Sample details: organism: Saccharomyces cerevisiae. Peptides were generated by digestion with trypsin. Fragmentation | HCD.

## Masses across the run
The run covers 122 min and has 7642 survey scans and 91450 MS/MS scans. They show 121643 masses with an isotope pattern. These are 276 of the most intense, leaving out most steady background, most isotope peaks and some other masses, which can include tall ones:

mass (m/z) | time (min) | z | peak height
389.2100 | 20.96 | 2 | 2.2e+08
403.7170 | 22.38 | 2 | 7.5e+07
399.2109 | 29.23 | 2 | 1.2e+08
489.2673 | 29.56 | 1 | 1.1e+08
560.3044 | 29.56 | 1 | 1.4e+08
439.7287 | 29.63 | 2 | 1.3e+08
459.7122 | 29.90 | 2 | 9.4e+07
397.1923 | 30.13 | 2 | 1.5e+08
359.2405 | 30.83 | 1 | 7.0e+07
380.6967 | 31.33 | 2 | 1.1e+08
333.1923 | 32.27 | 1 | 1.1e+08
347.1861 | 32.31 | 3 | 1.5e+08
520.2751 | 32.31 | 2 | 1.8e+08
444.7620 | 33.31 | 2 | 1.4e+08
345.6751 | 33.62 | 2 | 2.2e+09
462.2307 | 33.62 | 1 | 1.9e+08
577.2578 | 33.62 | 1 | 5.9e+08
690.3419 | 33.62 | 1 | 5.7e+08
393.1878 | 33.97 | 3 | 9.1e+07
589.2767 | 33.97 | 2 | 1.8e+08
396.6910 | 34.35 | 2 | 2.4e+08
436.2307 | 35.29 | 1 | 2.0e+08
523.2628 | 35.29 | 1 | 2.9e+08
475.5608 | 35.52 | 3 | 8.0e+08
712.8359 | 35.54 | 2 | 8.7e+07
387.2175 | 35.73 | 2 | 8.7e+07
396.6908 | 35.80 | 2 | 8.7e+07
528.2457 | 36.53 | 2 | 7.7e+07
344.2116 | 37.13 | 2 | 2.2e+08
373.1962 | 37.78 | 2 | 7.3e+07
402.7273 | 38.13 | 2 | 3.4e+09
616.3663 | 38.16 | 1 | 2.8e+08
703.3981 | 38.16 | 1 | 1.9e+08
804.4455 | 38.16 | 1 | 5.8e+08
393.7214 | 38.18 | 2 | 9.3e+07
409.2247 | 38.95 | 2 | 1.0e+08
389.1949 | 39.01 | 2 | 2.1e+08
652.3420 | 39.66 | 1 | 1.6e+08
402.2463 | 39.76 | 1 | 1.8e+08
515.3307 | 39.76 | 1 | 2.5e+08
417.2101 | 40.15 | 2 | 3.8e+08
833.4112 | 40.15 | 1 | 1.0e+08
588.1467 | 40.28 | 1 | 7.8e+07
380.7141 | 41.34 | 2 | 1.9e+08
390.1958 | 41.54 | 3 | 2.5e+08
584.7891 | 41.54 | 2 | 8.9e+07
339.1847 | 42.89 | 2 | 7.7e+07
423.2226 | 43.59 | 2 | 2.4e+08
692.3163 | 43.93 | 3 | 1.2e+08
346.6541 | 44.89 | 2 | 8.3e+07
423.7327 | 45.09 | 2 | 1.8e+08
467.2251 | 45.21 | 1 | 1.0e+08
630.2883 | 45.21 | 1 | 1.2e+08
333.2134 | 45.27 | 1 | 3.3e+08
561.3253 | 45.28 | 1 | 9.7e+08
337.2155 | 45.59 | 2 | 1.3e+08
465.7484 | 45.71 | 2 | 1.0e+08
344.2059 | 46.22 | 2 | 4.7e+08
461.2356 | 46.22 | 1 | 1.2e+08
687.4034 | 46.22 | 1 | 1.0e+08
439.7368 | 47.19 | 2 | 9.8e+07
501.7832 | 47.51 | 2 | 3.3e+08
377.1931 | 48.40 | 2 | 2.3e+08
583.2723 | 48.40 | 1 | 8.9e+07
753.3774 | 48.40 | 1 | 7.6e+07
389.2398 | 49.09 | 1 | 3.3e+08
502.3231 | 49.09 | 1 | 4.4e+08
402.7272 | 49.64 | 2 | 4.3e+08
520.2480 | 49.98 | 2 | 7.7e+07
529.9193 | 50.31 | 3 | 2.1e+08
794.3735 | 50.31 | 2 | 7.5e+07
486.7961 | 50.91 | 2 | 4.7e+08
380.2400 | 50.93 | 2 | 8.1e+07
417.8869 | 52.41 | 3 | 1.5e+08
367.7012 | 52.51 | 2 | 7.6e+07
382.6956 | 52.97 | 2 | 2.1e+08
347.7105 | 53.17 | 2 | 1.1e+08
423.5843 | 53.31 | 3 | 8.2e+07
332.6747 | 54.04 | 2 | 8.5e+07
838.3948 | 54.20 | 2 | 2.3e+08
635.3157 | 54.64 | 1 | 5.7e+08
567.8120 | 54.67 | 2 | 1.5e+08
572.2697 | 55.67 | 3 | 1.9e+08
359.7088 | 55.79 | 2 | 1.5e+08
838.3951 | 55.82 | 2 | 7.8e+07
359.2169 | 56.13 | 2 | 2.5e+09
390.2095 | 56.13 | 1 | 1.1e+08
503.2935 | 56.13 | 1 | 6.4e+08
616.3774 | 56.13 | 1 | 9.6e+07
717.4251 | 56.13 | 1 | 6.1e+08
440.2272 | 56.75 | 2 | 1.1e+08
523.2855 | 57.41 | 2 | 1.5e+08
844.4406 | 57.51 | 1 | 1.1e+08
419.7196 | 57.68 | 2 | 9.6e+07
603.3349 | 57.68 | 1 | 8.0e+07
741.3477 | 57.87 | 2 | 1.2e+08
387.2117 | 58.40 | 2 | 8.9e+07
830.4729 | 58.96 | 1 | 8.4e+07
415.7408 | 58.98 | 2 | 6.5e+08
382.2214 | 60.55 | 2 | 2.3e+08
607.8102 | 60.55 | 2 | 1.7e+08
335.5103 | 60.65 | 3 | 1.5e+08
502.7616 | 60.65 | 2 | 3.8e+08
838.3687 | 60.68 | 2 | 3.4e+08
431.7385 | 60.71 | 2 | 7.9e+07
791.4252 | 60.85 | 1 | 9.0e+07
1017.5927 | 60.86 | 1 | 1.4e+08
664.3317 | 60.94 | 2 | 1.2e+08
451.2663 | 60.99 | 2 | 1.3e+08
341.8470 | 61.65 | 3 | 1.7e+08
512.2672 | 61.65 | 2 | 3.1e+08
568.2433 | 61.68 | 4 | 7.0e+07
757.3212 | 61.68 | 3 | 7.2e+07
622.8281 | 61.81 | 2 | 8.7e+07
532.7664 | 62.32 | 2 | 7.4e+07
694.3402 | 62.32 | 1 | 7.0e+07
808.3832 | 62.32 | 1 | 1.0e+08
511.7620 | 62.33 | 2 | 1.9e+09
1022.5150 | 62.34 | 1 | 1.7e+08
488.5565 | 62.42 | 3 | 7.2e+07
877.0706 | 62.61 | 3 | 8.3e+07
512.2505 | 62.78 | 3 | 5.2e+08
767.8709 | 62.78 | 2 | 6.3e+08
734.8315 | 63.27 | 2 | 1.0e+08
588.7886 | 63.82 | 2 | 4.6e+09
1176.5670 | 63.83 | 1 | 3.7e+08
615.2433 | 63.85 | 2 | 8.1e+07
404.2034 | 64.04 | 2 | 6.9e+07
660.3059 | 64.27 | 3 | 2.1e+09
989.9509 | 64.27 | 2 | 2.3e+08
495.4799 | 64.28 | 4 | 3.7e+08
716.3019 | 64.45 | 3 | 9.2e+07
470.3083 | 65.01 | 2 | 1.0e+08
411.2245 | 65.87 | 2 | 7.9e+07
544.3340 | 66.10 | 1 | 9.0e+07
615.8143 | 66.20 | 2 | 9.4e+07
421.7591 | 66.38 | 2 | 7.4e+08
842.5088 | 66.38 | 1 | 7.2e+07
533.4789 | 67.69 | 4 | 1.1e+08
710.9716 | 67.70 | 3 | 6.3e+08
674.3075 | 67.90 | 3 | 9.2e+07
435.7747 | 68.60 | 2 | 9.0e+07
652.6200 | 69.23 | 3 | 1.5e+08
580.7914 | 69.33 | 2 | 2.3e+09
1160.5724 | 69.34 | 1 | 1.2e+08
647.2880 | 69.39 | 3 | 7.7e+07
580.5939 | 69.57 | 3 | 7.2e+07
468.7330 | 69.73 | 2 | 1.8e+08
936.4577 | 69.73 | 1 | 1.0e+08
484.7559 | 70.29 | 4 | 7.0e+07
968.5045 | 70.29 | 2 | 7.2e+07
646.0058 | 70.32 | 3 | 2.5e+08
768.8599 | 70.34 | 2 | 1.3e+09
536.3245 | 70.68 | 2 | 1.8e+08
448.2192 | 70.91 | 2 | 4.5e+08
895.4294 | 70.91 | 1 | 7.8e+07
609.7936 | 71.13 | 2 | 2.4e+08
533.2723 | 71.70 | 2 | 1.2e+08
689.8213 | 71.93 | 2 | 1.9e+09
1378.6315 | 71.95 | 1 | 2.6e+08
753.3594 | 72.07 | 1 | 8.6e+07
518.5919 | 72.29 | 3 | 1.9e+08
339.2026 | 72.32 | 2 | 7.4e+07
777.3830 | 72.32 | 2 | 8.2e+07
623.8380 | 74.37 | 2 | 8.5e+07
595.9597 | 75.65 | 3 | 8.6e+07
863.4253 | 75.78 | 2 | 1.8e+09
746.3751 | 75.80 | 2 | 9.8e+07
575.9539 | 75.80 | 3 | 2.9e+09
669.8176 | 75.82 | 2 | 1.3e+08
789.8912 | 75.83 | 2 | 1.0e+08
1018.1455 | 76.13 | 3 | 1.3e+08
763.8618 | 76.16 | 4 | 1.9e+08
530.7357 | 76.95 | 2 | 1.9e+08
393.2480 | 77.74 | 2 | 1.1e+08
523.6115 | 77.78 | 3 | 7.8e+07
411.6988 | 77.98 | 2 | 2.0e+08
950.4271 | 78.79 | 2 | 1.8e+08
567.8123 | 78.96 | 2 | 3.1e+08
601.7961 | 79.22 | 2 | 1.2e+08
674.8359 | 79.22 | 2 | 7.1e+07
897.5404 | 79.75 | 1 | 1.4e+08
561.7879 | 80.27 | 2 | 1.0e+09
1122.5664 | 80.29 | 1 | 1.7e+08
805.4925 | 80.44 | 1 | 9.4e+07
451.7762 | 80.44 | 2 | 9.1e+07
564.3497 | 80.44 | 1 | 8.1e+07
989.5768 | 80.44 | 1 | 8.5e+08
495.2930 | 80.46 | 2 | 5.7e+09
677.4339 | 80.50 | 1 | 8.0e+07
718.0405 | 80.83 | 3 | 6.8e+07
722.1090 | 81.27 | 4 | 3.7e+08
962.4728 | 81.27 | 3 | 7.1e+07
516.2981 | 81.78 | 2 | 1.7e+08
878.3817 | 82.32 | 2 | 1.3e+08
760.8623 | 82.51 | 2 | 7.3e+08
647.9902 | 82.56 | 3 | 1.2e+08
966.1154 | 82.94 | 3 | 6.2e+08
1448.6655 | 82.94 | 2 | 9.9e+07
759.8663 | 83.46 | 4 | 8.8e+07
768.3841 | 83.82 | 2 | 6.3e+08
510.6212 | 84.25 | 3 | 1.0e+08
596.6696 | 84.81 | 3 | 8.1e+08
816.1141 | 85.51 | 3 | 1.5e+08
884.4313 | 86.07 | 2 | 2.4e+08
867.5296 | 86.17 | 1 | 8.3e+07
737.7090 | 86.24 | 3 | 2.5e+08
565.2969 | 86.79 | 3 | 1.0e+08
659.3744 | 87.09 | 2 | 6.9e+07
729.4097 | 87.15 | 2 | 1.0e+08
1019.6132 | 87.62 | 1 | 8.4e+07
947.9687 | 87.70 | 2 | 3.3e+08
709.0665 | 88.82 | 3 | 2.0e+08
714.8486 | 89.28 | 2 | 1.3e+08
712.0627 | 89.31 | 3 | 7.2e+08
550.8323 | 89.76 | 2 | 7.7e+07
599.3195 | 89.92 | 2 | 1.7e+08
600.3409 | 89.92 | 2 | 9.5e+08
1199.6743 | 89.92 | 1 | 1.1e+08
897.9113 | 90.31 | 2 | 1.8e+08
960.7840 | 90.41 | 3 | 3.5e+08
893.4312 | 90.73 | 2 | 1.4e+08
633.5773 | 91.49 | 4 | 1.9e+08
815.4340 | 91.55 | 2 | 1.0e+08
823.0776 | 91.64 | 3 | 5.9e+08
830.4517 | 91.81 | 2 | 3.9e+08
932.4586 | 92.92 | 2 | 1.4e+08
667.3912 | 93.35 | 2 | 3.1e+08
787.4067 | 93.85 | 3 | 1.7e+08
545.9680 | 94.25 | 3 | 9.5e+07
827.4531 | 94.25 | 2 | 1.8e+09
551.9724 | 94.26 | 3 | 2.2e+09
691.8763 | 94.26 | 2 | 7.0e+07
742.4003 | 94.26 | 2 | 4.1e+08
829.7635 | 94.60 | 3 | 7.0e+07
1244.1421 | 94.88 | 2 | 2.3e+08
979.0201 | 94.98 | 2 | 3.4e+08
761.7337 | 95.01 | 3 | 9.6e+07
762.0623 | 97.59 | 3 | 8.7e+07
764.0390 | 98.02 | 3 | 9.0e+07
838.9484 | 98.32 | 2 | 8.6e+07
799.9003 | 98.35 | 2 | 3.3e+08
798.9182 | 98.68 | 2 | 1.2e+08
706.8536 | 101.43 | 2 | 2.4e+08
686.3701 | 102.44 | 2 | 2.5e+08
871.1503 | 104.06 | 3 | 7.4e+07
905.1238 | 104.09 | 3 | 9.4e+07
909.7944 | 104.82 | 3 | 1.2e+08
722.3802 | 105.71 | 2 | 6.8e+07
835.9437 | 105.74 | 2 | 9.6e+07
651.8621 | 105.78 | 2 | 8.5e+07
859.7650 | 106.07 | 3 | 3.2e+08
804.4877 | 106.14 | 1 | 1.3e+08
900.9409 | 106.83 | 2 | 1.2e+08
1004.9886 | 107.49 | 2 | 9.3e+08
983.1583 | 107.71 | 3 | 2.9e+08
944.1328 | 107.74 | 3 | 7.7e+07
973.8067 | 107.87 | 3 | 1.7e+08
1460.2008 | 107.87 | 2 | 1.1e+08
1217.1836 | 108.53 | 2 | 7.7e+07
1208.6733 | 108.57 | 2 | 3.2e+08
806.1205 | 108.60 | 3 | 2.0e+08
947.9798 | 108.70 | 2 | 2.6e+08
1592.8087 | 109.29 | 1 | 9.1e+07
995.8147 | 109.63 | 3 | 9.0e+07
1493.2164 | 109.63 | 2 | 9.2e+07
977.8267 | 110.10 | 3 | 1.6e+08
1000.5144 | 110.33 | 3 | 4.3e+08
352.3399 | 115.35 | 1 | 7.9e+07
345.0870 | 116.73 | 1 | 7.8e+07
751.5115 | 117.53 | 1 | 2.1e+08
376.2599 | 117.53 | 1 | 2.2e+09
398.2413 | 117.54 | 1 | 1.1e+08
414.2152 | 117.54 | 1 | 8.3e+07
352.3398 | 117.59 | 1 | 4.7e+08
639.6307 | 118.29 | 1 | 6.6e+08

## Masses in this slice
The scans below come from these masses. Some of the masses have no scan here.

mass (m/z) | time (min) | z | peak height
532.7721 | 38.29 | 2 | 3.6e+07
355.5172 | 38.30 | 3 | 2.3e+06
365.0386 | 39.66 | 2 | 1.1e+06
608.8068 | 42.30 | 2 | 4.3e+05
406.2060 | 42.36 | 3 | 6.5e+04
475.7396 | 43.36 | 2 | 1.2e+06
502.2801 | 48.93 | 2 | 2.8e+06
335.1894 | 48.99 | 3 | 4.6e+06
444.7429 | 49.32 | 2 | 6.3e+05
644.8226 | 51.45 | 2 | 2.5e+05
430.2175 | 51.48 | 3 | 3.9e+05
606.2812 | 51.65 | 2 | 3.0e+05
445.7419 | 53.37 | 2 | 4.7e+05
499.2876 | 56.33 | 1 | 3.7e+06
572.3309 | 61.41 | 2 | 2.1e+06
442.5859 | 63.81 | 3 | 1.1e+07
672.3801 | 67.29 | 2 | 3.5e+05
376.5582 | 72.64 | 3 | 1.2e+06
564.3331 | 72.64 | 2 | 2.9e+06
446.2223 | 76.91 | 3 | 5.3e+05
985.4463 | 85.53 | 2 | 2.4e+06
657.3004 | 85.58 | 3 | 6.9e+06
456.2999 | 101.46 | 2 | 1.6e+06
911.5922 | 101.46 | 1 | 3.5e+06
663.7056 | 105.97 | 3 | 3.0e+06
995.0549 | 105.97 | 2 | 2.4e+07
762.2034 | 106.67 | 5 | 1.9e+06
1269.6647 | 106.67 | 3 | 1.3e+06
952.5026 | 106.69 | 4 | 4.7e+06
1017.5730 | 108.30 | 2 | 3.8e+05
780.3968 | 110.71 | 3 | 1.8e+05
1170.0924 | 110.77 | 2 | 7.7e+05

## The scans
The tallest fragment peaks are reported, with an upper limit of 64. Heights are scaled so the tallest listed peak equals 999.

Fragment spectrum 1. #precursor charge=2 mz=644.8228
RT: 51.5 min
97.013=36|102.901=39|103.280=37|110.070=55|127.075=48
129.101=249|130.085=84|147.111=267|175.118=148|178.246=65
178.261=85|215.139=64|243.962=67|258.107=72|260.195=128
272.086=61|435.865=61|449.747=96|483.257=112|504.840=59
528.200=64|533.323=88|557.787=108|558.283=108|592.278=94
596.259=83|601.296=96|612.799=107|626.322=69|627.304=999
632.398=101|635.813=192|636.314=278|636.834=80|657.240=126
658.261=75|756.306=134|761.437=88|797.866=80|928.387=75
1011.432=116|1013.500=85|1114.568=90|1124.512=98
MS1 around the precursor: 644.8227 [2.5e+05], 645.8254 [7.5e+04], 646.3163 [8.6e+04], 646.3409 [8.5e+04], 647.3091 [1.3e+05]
Assignments: y1 147.111, y2 260.195, y5 533.323, y6 632.398, y7 761.437, y8^2+ 449.747, y9 1013.500, y10 1114.568, y10^2+ 557.787, y11^2+ 601.296, b5 528.200, b6 657.240, b7 756.306, b9 928.387, y1-H2O 129.101, y1-NH3 130.085, b3-H2O 258.107, b10-H2O 1011.432, b11-H2O 1124.512, precursor-H2O^2+ 635.813, precursor-NH3^2+ 636.314, TL internal 215.139, immonium H 110.070
Top hit: SSTDHEVTATLK
Probability: 0.99

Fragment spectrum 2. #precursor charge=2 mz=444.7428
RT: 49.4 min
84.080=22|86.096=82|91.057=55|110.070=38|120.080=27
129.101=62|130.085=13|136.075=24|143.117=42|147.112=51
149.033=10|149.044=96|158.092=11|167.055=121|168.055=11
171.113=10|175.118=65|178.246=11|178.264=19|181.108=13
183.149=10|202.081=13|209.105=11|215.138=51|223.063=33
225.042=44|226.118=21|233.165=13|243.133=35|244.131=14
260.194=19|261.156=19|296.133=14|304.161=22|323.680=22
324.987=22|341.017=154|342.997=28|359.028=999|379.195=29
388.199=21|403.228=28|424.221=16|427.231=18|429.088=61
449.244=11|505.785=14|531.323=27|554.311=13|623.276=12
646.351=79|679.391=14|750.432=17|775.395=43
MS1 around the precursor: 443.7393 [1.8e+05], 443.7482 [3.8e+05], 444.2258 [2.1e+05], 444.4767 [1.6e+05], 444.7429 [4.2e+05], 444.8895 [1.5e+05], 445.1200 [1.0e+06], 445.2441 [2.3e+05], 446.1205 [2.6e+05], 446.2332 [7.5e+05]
Assignments: y1 175.118, y2 304.161, y3 403.228, y4 531.323, y5 646.351, y5^2+ 323.680, y6 775.395, y6^2+ 388.199, b2 243.133, y1-NH3 158.092, y6-H2O^2+ 379.195, a2 215.138, immonium K-NH3 84.080, immonium L/I 86.096
Top hit: LEDKVER
Probability: 0.99

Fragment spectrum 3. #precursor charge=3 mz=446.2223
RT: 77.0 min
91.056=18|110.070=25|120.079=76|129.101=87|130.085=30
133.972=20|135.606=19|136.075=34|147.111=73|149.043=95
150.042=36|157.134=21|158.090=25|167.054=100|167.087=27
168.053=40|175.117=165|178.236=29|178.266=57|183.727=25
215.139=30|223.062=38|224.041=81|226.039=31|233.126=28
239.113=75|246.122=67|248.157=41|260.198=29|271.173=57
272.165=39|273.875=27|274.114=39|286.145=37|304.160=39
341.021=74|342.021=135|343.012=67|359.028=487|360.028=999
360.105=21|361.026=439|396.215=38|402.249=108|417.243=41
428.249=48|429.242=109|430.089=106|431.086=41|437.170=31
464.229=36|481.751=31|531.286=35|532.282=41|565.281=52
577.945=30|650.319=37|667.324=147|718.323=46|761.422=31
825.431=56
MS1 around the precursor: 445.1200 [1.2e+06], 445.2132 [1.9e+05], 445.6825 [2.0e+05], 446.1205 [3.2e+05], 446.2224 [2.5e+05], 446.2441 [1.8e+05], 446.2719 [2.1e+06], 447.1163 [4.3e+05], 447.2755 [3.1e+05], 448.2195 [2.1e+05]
Assignments: y1 147.111, y2 248.157, y4 464.229, y5 565.281, y7 825.431, y8^2+ 481.751, y9^2+ 532.282, b2 274.114, y1-H2O 129.101, y1-NH3 130.085, a2 246.122, immonium H 110.070, immonium F 120.079
Top hit: SWTHFITSETK
Probability: 0.90

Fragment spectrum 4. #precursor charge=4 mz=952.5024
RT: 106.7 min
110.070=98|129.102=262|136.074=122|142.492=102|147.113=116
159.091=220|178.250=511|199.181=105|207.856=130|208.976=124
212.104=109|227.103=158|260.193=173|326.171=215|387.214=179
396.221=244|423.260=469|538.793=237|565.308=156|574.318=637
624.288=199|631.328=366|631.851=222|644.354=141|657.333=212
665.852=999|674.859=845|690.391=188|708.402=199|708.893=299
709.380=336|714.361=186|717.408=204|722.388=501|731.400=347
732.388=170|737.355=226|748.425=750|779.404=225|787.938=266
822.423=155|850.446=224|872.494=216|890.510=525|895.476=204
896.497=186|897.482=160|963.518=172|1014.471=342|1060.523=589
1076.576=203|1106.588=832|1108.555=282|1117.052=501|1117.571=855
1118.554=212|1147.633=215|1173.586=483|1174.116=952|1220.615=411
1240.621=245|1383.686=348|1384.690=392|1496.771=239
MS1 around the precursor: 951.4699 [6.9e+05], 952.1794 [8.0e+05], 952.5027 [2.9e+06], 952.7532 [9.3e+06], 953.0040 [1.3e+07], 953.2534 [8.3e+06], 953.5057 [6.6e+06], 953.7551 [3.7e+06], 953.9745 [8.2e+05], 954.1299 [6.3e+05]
Assignments: y1 147.113, y2 260.193, y3 423.260, y6 748.425, y7 895.476, y9 1106.588, y10 1220.615, y11 1383.686, y12 1496.771, y18^2+ 1060.523, y19^2+ 1117.052, b6 690.391, b7^2+ 396.221, b8 890.510, b9 1076.576, b9^2+ 538.793, b10 1147.633, b10^2+ 574.318, b11^2+ 631.328, b12^2+ 674.859, b13^2+ 731.400, b14^2+ 787.938, y1-H2O 129.102, y19-NH3^2+ 1108.555, b7-H2O^2+ 387.214, b8-H2O 872.494, b10-H2O^2+ 565.308, b12-H2O^2+ 665.852, b13-H2O^2+ 722.388, NP internal 212.104, PE internal 227.103, PEV internal 326.171, immonium H 110.070, immonium Y 136.074, immonium W 159.091, y11 iso1 1384.690
Top hit: KPVDLHTVWANSIILSADVNHLYNPNFPEVYLK
Probability: 0.99

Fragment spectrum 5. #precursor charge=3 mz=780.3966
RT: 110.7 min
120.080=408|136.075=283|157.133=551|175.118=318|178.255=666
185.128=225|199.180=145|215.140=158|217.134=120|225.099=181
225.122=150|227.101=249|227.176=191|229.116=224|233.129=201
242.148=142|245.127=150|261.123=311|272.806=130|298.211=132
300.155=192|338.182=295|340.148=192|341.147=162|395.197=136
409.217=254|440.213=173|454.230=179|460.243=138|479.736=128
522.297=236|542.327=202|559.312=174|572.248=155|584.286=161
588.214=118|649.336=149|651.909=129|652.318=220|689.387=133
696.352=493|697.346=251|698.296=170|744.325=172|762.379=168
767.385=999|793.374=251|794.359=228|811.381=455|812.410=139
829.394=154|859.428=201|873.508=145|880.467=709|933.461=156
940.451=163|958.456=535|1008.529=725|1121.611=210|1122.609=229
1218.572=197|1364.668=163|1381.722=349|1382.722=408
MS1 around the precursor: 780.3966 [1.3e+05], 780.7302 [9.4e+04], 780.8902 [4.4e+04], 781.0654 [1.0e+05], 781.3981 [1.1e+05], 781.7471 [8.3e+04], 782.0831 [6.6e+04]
Assignments: y1 175.118, y2 338.182, y3 409.217, y4 522.297, y5 696.352, y6 767.385, y7 880.467, y8 1008.529, y9 1121.611, y11 1381.722, b6 698.296, b7 811.381, b8 958.456, b10 1218.572, b2-H2O 225.122, b3-H2O 340.148, b7-H2O 793.374, b7-NH3 794.359, b8-H2O 940.451, a2 215.140, LA-CO internal 157.133, LA internal 185.128, FP-CO internal 217.134, PE internal 227.101, LD internal 229.116, PY-CO internal 233.129, IQ internal 242.148, FP internal 245.127, PY internal 261.123, PEN internal 341.147, PENI internal 454.230, immonium F 120.080, immonium Y 136.075, y9 iso1 1122.609, y11 iso1 1382.722
Top hit: ELDPENIFPYIQLAC[+71.0371]LAYR
Probability: 0.90

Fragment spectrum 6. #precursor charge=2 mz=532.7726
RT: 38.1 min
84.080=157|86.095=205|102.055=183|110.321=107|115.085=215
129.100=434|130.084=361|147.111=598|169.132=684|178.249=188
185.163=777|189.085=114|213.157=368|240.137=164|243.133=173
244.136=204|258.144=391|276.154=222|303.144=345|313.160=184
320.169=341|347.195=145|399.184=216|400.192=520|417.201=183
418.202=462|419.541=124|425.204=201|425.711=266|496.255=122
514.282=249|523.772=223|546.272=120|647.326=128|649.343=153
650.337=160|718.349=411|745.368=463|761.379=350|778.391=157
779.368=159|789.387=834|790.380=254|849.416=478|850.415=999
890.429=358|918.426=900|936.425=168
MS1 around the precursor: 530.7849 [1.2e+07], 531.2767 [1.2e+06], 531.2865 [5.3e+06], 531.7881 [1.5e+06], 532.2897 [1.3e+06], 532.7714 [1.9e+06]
Assignments: y1 147.111, y2 276.154, y3 347.195, y7 745.368, b2 320.169, b4 546.272, b6 718.349, b7 789.387, b8 918.426, y1-H2O 129.100, y1-NH3 130.084, y2-H2O 258.144, b2-NH3 303.144, b3-NH3 400.192, a8 890.429, precursor-H2O^2+ 523.772, PETA internal 399.184, immonium K-NH3 84.080, immonium E 102.055
Top hit: YRPETAAEK
Probability: 0.99

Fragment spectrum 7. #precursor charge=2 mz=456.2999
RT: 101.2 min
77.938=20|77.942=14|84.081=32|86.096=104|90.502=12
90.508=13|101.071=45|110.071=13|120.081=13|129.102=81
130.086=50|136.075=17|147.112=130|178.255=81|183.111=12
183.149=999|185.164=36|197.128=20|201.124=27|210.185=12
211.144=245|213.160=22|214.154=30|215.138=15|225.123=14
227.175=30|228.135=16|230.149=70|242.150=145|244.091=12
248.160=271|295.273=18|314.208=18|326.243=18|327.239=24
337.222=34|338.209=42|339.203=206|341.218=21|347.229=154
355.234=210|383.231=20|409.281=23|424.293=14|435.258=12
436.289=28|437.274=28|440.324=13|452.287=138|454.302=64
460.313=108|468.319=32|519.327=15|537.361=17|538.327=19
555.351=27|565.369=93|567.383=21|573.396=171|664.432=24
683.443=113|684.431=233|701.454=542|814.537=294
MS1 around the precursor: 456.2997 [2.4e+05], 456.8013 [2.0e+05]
Assignments: y1 147.112, y2 248.160, y3 347.229, y4 460.313, y5 573.396, y6 701.454, y7 814.537, b2 211.144, b3 339.203, b4 452.287, b5 565.369, b6 664.432, y1-H2O 129.102, y1-NH3 130.086, y2-H2O 230.149, y6-H2O 683.443, y6-NH3 684.431, b4-NH3 435.258, a2 183.149, a4 424.293, VT-H2O internal 183.111, LV-CO internal 185.164, VT internal 201.124, LV internal 213.160, IQ-CO internal 214.154, LL internal 227.175, IQ internal 242.150, LVT internal 314.208, LLV internal 326.243, IQL internal 355.234, QLLV internal 454.302, IQLL internal 468.319, immonium K-NH3 84.081, immonium L/I 86.096, immonium Q 101.071
Top hit: PIQLLVTK
Probability: 0.99

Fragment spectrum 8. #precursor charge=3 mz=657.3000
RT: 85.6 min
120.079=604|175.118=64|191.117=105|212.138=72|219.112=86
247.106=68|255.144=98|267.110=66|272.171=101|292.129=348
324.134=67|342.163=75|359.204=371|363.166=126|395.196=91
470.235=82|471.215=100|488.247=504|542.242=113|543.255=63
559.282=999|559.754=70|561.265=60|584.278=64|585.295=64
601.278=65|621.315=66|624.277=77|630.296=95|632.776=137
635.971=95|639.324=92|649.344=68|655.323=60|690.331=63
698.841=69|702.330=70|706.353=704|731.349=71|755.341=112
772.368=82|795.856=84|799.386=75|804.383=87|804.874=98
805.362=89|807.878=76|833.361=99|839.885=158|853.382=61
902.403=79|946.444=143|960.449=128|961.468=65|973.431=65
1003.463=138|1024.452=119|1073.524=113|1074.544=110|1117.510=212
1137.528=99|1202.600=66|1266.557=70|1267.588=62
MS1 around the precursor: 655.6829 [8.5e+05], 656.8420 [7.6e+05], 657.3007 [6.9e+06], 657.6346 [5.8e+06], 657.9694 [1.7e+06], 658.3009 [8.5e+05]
Assignments: y1 175.118, y2 272.171, y3 359.204, y4 488.247, y5 559.282, y6 706.353, y7 853.382, y9 1024.452, y10 1137.528, y12^2+ 702.330, y15^2+ 839.885, b3 292.129, b4 363.166, b8 833.361, b9 946.444, b10 1003.463, b11 1117.510, b12^2+ 632.776, y2-NH3 255.144, y4-H2O 470.235, y4-NH3 471.215, y9-CH4SO 960.449, y14-NH3^2+ 795.856, a8 805.362, precursor-CH4SO^3+ 635.971, FA-CO internal 191.117, FA internal 219.112, HE internal 267.110, immonium F 120.079
Top hit: SGFAFGHELGNM[+15.9949]FAESPR
Probability: 0.99

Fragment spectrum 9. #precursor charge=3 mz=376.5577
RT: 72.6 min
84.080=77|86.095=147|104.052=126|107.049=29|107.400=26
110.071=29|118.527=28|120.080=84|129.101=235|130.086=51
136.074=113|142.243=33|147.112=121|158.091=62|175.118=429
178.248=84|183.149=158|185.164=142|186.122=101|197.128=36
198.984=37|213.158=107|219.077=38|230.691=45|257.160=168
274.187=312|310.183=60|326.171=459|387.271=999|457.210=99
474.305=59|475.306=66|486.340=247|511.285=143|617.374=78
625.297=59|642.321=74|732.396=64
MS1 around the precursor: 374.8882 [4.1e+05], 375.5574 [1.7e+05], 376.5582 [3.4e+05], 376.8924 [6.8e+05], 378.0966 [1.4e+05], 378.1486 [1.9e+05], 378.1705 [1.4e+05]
Assignments: y1 175.118, y2 274.187, y3 387.271, y4 486.340, y5 617.374, y6 732.396, b2 186.122, b5 511.285, b6 642.321, y1-NH3 158.091, y2-NH3 257.160, b6-NH3 625.297, VI-CO internal 185.164, VI internal 213.158, PID internal 326.171, PIDM internal 457.210, immonium K-NH3 84.080, immonium L/I 86.095, immonium M 104.052
Top hit: GKPIDMVIVR
Probability: 0.98

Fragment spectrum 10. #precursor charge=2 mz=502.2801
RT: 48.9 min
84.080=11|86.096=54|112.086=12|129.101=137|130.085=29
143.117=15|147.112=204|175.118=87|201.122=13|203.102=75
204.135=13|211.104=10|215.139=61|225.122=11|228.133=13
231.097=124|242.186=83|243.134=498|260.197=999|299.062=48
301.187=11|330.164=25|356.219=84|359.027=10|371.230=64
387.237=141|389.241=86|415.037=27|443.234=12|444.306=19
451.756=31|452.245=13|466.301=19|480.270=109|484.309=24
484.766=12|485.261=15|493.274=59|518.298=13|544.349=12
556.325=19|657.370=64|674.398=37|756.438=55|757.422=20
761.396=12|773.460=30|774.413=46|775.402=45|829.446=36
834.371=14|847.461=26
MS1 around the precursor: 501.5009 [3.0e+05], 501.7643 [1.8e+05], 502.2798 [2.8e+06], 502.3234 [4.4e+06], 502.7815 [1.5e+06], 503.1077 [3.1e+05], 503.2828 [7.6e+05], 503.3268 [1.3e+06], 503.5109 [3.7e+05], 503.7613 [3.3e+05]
Assignments: y1 175.118, y3 444.306, y5 674.398, y6 773.460, y6^2+ 387.237, y7^2+ 451.756, b2 231.097, b3 330.164, b7 829.446, y4-NH3 556.325, y5-NH3 657.370, y6-NH3 756.438, y7-NH3^2+ 443.234, a2 203.102, precursor-H2O^2+ 493.274, immonium L/I 86.096, immonium R-NH3 112.086
Top hit: TEVTELRR
Probability: 0.95

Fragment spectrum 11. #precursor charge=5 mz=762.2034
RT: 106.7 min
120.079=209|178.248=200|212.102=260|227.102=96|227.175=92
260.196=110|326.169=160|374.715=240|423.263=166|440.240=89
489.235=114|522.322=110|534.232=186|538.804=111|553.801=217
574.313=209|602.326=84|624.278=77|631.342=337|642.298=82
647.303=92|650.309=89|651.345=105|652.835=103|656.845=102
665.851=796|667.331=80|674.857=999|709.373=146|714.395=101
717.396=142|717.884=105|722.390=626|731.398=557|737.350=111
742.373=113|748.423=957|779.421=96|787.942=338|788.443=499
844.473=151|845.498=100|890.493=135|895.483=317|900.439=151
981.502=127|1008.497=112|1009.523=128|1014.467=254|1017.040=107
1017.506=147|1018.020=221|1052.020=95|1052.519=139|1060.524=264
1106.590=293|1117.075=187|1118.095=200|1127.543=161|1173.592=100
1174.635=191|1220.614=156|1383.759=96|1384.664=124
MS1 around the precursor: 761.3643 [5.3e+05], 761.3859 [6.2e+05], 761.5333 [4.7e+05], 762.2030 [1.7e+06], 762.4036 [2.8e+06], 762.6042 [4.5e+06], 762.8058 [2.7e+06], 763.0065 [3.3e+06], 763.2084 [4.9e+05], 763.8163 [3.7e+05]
Same neutral mass as scan 4, at another charge and at about the same time. The peaks in common include that scan's y2, y3, y6, y7, y9, y10, y18^2+ and y19^2+.
Assignments: y2 260.196, y3 423.263, y4 522.322, y6 748.423, y6^2+ 374.715, y7 895.483, y8 1009.523, y9 1106.590, y9^2+ 553.801, y10 1220.614, y16^2+ 981.502, y18^2+ 1060.524, y19^2+ 1117.075, y20^2+ 1173.592, b8 890.493, b9^2+ 538.804, b10^2+ 574.313, b11^2+ 631.342, b12^2+ 674.857, b13^2+ 731.398, b14^2+ 787.942, b15^2+ 844.473, y17-NH3^2+ 1008.497, y18-NH3^2+ 1052.020, b12-H2O^2+ 665.851, b13-H2O^2+ 722.390, b14-NH3^2+ 779.421, NP internal 212.102, PE internal 227.102, II internal 227.175, PEV internal 326.169, PEVY internal 489.235, immonium F 120.079, b14^2+ iso1 788.443, y18-NH3^2+ iso1 1052.519
Top hit: KPVDLHTVWANSIILSADVNHLYNPNFPEVYLK
Probability: 0.99

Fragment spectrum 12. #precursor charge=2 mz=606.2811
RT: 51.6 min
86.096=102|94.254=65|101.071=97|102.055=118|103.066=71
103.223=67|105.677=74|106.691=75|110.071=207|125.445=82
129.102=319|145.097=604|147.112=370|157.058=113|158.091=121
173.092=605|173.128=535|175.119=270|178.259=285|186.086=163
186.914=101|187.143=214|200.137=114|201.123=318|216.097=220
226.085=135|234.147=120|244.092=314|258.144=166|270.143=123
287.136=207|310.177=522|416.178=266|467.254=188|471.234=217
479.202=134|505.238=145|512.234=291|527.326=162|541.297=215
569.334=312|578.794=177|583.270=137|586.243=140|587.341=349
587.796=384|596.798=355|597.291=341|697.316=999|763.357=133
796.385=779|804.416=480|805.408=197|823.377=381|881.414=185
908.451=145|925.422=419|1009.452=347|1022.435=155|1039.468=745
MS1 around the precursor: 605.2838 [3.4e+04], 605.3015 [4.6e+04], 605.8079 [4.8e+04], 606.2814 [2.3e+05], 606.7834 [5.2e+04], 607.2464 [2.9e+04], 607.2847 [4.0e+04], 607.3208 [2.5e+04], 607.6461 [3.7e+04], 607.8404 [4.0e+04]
Assignments: y1 147.112, y2 310.177, y4 512.234, y5 583.270, y6 697.316, y7 796.385, y8 925.422, y9 1039.468, b2 173.092, b3 287.136, b4 416.178, y1-H2O 129.102, y9-NH3 1022.435, a2 145.097, immonium E 102.055
Top hit: TANEVNASDYK
Probability: 0.99

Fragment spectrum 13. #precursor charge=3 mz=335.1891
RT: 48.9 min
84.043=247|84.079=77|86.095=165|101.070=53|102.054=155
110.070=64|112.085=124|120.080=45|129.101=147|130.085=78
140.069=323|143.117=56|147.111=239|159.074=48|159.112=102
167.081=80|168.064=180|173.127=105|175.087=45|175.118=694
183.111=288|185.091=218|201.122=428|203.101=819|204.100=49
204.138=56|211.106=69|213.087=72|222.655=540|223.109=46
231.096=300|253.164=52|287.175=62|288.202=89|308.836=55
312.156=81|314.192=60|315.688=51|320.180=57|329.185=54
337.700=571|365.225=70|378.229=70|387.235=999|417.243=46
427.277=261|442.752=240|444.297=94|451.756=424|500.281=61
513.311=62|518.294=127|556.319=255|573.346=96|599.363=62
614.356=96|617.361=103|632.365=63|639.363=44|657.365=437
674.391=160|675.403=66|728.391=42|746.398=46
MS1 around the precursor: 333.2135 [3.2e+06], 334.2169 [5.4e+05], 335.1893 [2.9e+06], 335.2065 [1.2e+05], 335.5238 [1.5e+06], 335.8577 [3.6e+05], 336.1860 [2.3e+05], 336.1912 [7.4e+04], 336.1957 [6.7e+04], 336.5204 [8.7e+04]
Same neutral mass as scan 10, in a different charge state and at about the same time. The peaks in common include that scan's b2, y1, y3, y5, y6^2+ and y7^2+.
Assignments: y1 175.118, y3 444.297, y3^2+ 222.655, y4 573.346, y4^2+ 287.175, y5 674.391, y5^2+ 337.700, y6^2+ 387.235, y7^2+ 451.756, b2 231.096, y2-NH3 314.192, y3-NH3 427.277, y4-NH3 556.319, y5-NH3 657.365, y6-H2O^2+ 378.229, y7-H2O^2+ 442.752, b2-H2O 213.087, b3-H2O 312.156, a2 203.101, precursor-H2O^3+ 329.185, VT-CO internal 173.127, VT-H2O internal 183.111, VT internal 201.122, TELR internal 500.281, immonium E-H2O 84.043, immonium L/I 86.095, immonium E 102.054, immonium R-NH3 112.085
Top hit: TEVTELRR
Probability: 0.99

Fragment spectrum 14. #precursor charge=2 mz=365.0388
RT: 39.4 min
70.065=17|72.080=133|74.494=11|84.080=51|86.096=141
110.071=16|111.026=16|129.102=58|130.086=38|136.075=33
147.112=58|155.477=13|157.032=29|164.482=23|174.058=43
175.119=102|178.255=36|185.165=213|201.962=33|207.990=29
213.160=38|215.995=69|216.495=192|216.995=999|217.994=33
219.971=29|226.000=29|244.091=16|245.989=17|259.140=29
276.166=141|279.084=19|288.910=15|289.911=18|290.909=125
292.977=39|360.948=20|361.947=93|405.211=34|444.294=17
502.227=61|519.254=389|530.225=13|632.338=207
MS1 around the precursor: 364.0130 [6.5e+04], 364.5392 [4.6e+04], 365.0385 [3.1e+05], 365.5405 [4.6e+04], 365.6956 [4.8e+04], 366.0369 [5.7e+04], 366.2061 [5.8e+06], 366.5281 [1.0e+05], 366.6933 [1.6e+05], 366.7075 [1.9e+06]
Assignments: no ion series assigned
Top hit: no confident match

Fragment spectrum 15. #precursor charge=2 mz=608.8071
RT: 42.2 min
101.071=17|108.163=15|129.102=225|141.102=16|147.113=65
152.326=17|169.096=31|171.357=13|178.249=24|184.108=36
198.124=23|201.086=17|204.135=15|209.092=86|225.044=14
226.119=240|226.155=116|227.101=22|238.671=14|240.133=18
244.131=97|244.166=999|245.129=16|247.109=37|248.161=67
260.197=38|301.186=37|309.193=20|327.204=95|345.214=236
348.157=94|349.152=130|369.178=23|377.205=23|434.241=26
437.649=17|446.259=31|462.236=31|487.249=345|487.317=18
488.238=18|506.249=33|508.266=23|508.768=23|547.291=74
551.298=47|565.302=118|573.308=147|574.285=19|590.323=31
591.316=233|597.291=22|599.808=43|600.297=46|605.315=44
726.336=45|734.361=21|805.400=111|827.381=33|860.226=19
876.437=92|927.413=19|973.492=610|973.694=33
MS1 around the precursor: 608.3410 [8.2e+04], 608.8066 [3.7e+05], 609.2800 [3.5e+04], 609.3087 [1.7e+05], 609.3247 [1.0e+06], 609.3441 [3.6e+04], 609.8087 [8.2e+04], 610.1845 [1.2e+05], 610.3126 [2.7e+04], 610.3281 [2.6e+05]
Assignments: y1 147.113, y2 248.161, y3 377.205, y4 506.249, y5 605.315, y6 734.361, y7 805.400, y8 876.437, y9 973.492, y9^2+ 487.249, y10^2+ 551.298, b2 244.131, y1-H2O 129.102, y4-H2O 488.238, b2-H2O 226.119, precursor-H2O^2+ 599.808, precursor-NH3^2+ 600.297, PAAE internal 369.178, PAAEVE internal 597.291
Top hit: DKPAAEVEETK
Probability: 0.99

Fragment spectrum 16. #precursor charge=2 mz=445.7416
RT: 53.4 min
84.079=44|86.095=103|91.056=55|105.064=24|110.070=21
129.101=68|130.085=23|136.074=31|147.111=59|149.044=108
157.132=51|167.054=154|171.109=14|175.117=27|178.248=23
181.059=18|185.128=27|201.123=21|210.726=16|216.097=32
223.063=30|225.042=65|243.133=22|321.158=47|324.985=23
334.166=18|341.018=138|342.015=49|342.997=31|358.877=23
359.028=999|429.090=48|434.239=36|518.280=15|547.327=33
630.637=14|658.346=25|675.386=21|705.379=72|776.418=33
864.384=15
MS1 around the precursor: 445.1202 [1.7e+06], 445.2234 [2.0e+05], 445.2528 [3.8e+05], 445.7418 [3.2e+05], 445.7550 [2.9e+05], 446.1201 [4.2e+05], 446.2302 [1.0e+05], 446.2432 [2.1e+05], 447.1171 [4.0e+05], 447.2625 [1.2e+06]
Assignments: y1 147.111, y2 321.158, y3 434.239, y4 547.327, y5 675.386, b2 216.097, y1-H2O 129.101, y1-NH3 130.085, y5-NH3 658.346, immonium K-NH3 84.079, immonium L/I 86.095
Top hit: SQQLLC[+71.0371]K
Probability: 0.90

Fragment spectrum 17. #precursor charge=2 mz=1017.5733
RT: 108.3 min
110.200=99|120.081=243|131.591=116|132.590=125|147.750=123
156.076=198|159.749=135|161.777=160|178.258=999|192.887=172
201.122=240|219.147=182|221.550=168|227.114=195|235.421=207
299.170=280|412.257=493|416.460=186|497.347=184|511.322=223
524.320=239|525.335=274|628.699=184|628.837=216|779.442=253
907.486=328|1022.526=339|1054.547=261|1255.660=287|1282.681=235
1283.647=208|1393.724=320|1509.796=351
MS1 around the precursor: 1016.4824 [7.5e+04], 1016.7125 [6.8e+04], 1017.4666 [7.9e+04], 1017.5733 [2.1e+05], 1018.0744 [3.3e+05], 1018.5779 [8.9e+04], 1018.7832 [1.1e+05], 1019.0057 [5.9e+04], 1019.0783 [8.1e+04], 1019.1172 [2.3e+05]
Assignments: y1 156.076, y2 227.114, y5 524.320, y8 779.442, y10 1022.526, y12 1282.681, y14 1509.796, b4 412.257, b5 525.335, y13-NH3 1393.724, a5 497.347, GLQ internal 299.170, immonium F 120.081
Top hit: IGLQIVQFINEPSAALLAH
Probability: 0.90

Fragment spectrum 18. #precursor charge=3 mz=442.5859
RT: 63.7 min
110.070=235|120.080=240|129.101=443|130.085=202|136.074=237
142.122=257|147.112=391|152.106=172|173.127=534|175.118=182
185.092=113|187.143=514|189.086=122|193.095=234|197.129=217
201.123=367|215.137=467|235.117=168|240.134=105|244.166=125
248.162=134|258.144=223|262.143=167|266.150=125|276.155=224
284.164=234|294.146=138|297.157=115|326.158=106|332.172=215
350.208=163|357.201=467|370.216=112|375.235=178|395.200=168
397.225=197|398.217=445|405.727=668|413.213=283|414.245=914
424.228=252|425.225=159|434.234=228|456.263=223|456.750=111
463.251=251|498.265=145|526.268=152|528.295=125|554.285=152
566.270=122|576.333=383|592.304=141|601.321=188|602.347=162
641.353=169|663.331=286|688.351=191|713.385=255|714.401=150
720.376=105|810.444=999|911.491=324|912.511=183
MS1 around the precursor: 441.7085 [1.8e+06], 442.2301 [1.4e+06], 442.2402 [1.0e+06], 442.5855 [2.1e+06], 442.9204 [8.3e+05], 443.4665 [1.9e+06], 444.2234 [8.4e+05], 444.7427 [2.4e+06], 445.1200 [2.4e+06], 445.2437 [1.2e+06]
Assignments: y1 147.112, y2 248.162, y5 463.251, y6 576.333, y7 713.385, y7^2+ 357.201, y8 810.444, y8^2+ 405.727, y9 911.491, b2 215.137, y1-H2O 129.101, y1-NH3 130.085, b2-H2O 197.129, b3-H2O 284.164, a2 187.143, LGS-H2O internal 240.134, LGS internal 258.144, HLGS internal 395.200, immonium H 110.070
Top hit: LTSITPHLGSATK
Probability: 0.99

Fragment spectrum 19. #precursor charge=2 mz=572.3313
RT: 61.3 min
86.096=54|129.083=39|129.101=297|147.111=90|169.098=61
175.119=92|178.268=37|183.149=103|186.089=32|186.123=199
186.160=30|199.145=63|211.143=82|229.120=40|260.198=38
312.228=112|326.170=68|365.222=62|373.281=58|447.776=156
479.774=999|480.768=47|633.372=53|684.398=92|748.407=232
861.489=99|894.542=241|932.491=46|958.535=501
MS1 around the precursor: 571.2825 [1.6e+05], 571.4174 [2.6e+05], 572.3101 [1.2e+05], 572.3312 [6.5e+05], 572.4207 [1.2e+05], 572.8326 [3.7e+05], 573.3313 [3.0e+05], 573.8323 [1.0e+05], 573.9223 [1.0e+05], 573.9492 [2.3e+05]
Relative to scan 9, this peptide measures about 16.00 Da heavier. The peaks in common include that scan's b2 and y1. Shifted by that mass: scan 9's y5 to 633.372, y6 to 748.407.
Assignments: y1 175.119, y5 633.372, y6 748.407, y7 861.489, y8 958.535, y8^2+ 479.774, b2 186.123, y6-CH4SO 684.398, y8-CH4SO 894.542, y8-CH4SO^2+ 447.776, b2-NH3 169.098, PI-CO internal 183.149, PI internal 211.143, ID internal 229.120, VIV internal 312.228, PID internal 326.170, immonium L/I 86.096
Top hit: GKPIDM[+15.9949]VIVR
Probability: 0.99

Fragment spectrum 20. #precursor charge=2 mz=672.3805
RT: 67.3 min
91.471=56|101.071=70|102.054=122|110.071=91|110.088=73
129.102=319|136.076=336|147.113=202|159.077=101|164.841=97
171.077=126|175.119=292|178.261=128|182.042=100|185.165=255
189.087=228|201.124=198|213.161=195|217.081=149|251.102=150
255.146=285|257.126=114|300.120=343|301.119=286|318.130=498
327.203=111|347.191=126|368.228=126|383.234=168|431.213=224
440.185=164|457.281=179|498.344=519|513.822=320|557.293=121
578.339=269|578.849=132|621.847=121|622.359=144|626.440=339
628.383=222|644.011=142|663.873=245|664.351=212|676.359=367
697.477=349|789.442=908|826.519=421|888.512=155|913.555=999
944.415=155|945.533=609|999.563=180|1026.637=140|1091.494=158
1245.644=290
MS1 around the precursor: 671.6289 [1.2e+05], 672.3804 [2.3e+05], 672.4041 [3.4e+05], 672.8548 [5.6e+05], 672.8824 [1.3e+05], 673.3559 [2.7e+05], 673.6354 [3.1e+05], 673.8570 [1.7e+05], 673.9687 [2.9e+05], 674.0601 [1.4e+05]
Assignments: y1 175.119, y4 498.344, y5 626.440, y6 697.477, y7 826.519, y8 913.555, y8^2+ 457.281, y9 1026.637, y9^2+ 513.822, y10^2+ 578.339, y11^2+ 621.847, b2 189.087, b3 318.130, b4 431.213, b2-H2O 171.077, b3-H2O 300.120, precursor-NH3^2+ 663.873, LS internal 201.124, SE internal 217.081, immonium E 102.054
Top hit: TSELSEAKPLIR
Probability: 0.99

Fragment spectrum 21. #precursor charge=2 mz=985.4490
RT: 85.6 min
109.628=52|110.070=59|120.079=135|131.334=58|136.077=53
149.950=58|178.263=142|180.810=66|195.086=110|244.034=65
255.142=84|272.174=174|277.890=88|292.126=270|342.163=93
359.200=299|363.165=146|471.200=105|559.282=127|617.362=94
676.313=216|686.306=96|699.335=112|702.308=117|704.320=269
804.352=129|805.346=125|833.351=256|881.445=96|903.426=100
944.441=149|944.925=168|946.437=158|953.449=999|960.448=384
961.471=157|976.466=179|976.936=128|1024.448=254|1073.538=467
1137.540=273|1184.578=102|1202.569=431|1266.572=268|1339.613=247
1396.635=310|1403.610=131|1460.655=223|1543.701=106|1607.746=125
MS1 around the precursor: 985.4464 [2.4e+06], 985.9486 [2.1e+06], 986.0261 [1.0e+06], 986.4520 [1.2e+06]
Same neutral mass as scan 8, at another charge and at about the same time. Recurring here: scan 8's b4, b8, b9, y2, y3, y5, y9 and y10.
Assignments: y2 272.174, y3 359.200, y5 559.282, y9 1024.448, y10 1137.540, y11 1266.572, y12 1403.610, y12^2+ 702.308, y13 1460.655, y14 1607.746, y14^2+ 804.352, b3 292.126, b4 363.165, b7 704.320, b8 833.351, b9 946.437, y2-NH3 255.142, y8-CH4SO 903.426, y9-CH4SO 960.448, y10-CH4SO 1073.538, y11-CH4SO 1202.569, b7-H2O 686.306, a7 676.313, precursor-CH4SO^2+ 953.449, precursor-NH3^2+ 976.936, GH internal 195.086, FGHE internal 471.200, immonium H 110.070, immonium F 120.079
Top hit: SGFAFGHELGNM[+15.9949]FAESPR
Probability: 0.99

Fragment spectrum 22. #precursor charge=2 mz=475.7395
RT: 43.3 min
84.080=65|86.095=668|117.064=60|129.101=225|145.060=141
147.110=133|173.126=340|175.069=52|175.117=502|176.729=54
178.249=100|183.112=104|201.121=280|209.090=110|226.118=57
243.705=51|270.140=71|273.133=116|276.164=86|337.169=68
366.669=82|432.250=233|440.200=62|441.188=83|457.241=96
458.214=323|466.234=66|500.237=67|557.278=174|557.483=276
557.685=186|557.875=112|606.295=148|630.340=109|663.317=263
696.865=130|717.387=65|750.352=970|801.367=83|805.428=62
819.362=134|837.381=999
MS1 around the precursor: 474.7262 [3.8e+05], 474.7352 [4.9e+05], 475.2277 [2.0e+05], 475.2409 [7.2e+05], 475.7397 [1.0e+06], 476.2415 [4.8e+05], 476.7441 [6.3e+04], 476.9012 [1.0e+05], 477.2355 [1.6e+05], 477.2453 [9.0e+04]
Assignments: y1 175.117, y2 276.164, y4 432.250, y5 606.295, y6 663.317, y7 750.352, y8 837.381, b2 201.121, y7-H2O^2+ 366.669, y8-H2O 819.362, b2-H2O 183.112, b3-H2O 270.140, a2 173.126, SG-CO internal 117.064, SG internal 145.060, SS internal 175.069, immonium L/I 86.095
Top hit: ISSGC[+71.0371]GVTR
Probability: 0.90

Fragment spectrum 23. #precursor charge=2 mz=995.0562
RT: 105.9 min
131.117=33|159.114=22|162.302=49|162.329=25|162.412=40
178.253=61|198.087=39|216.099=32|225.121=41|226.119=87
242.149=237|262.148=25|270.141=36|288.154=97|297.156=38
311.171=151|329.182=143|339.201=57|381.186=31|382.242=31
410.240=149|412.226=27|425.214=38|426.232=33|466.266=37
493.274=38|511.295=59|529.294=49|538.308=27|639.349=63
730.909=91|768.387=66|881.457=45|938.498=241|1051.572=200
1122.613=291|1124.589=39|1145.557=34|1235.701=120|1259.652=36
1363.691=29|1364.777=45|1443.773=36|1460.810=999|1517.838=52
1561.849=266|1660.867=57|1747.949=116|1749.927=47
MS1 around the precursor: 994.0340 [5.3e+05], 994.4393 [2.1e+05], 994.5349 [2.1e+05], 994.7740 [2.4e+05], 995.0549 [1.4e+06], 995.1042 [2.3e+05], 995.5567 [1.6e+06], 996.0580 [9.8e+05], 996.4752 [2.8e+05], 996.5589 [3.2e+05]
Assignments: y2 262.148, y3 425.214, y4 538.308, y5 639.349, y6 768.387, y7 881.457, y8 938.498, y9 1051.572, y10 1122.613, y11 1235.701, y13 1460.810, y13^2+ 730.909, y14 1561.849, y16 1747.949, b2 242.149, b3 329.182, b5 529.294, y13-NH3 1443.773, b2-NH3 225.121, b3-H2O 311.171, b4-H2O 410.240, b5-H2O 511.295, QS-H2O internal 198.087, QS internal 216.099, PQ internal 226.119, SVT internal 288.154, PQL internal 339.201, VTPQ internal 426.232
Top hit: LQSVTPQLALGLETLYSR
Probability: 0.99

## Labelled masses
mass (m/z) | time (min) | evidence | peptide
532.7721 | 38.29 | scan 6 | YRPETAAEK
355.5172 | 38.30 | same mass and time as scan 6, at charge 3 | YRPETAAEK
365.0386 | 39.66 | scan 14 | unlabelled
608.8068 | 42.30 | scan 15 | DKPAAEVEETK
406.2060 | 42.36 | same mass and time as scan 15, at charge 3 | DKPAAEVEETK
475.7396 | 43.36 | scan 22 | ISSGC[+71.0371]GVTR
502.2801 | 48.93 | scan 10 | TEVTELRR
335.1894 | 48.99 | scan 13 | TEVTELRR
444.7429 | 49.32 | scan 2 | LEDKVER
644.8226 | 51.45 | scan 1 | SSTDHEVTATLK
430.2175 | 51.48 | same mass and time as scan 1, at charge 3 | SSTDHEVTATLK
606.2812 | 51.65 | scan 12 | TANEVNASDYK
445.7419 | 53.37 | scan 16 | SQQLLC[+71.0371]K
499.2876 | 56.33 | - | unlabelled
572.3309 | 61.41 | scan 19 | GKPIDM[+15.9949]VIVR
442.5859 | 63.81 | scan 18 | LTSITPHLGSATK
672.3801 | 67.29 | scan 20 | TSELSEAKPLIR
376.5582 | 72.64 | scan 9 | GKPIDMVIVR
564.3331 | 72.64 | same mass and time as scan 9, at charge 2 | GKPIDMVIVR
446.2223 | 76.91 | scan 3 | SWTHFITSETK
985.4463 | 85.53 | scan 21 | SGFAFGHELGNM[+15.9949]FAESPR
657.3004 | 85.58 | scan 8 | SGFAFGHELGNM[+15.9949]FAESPR
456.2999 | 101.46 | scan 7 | PIQLLVTK
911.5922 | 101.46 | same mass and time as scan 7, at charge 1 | PIQLLVTK
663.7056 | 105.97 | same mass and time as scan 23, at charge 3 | LQSVTPQLALGLETLYSR
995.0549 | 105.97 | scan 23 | LQSVTPQLALGLETLYSR
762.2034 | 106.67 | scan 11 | KPVDLHTVWANSIILSADVNHLYNPNFPEVYLK
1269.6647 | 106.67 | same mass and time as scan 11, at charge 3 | KPVDLHTVWANSIILSADVNHLYNPNFPEVYLK
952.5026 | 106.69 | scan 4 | KPVDLHTVWANSIILSADVNHLYNPNFPEVYLK
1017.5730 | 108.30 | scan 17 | IGLQIVQFINEPSAALLAH
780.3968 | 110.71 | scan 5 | ELDPENIFPYIQLAC[+71.0371]LAYR
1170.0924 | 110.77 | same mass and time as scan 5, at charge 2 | ELDPENIFPYIQLAC[+71.0371]LAYR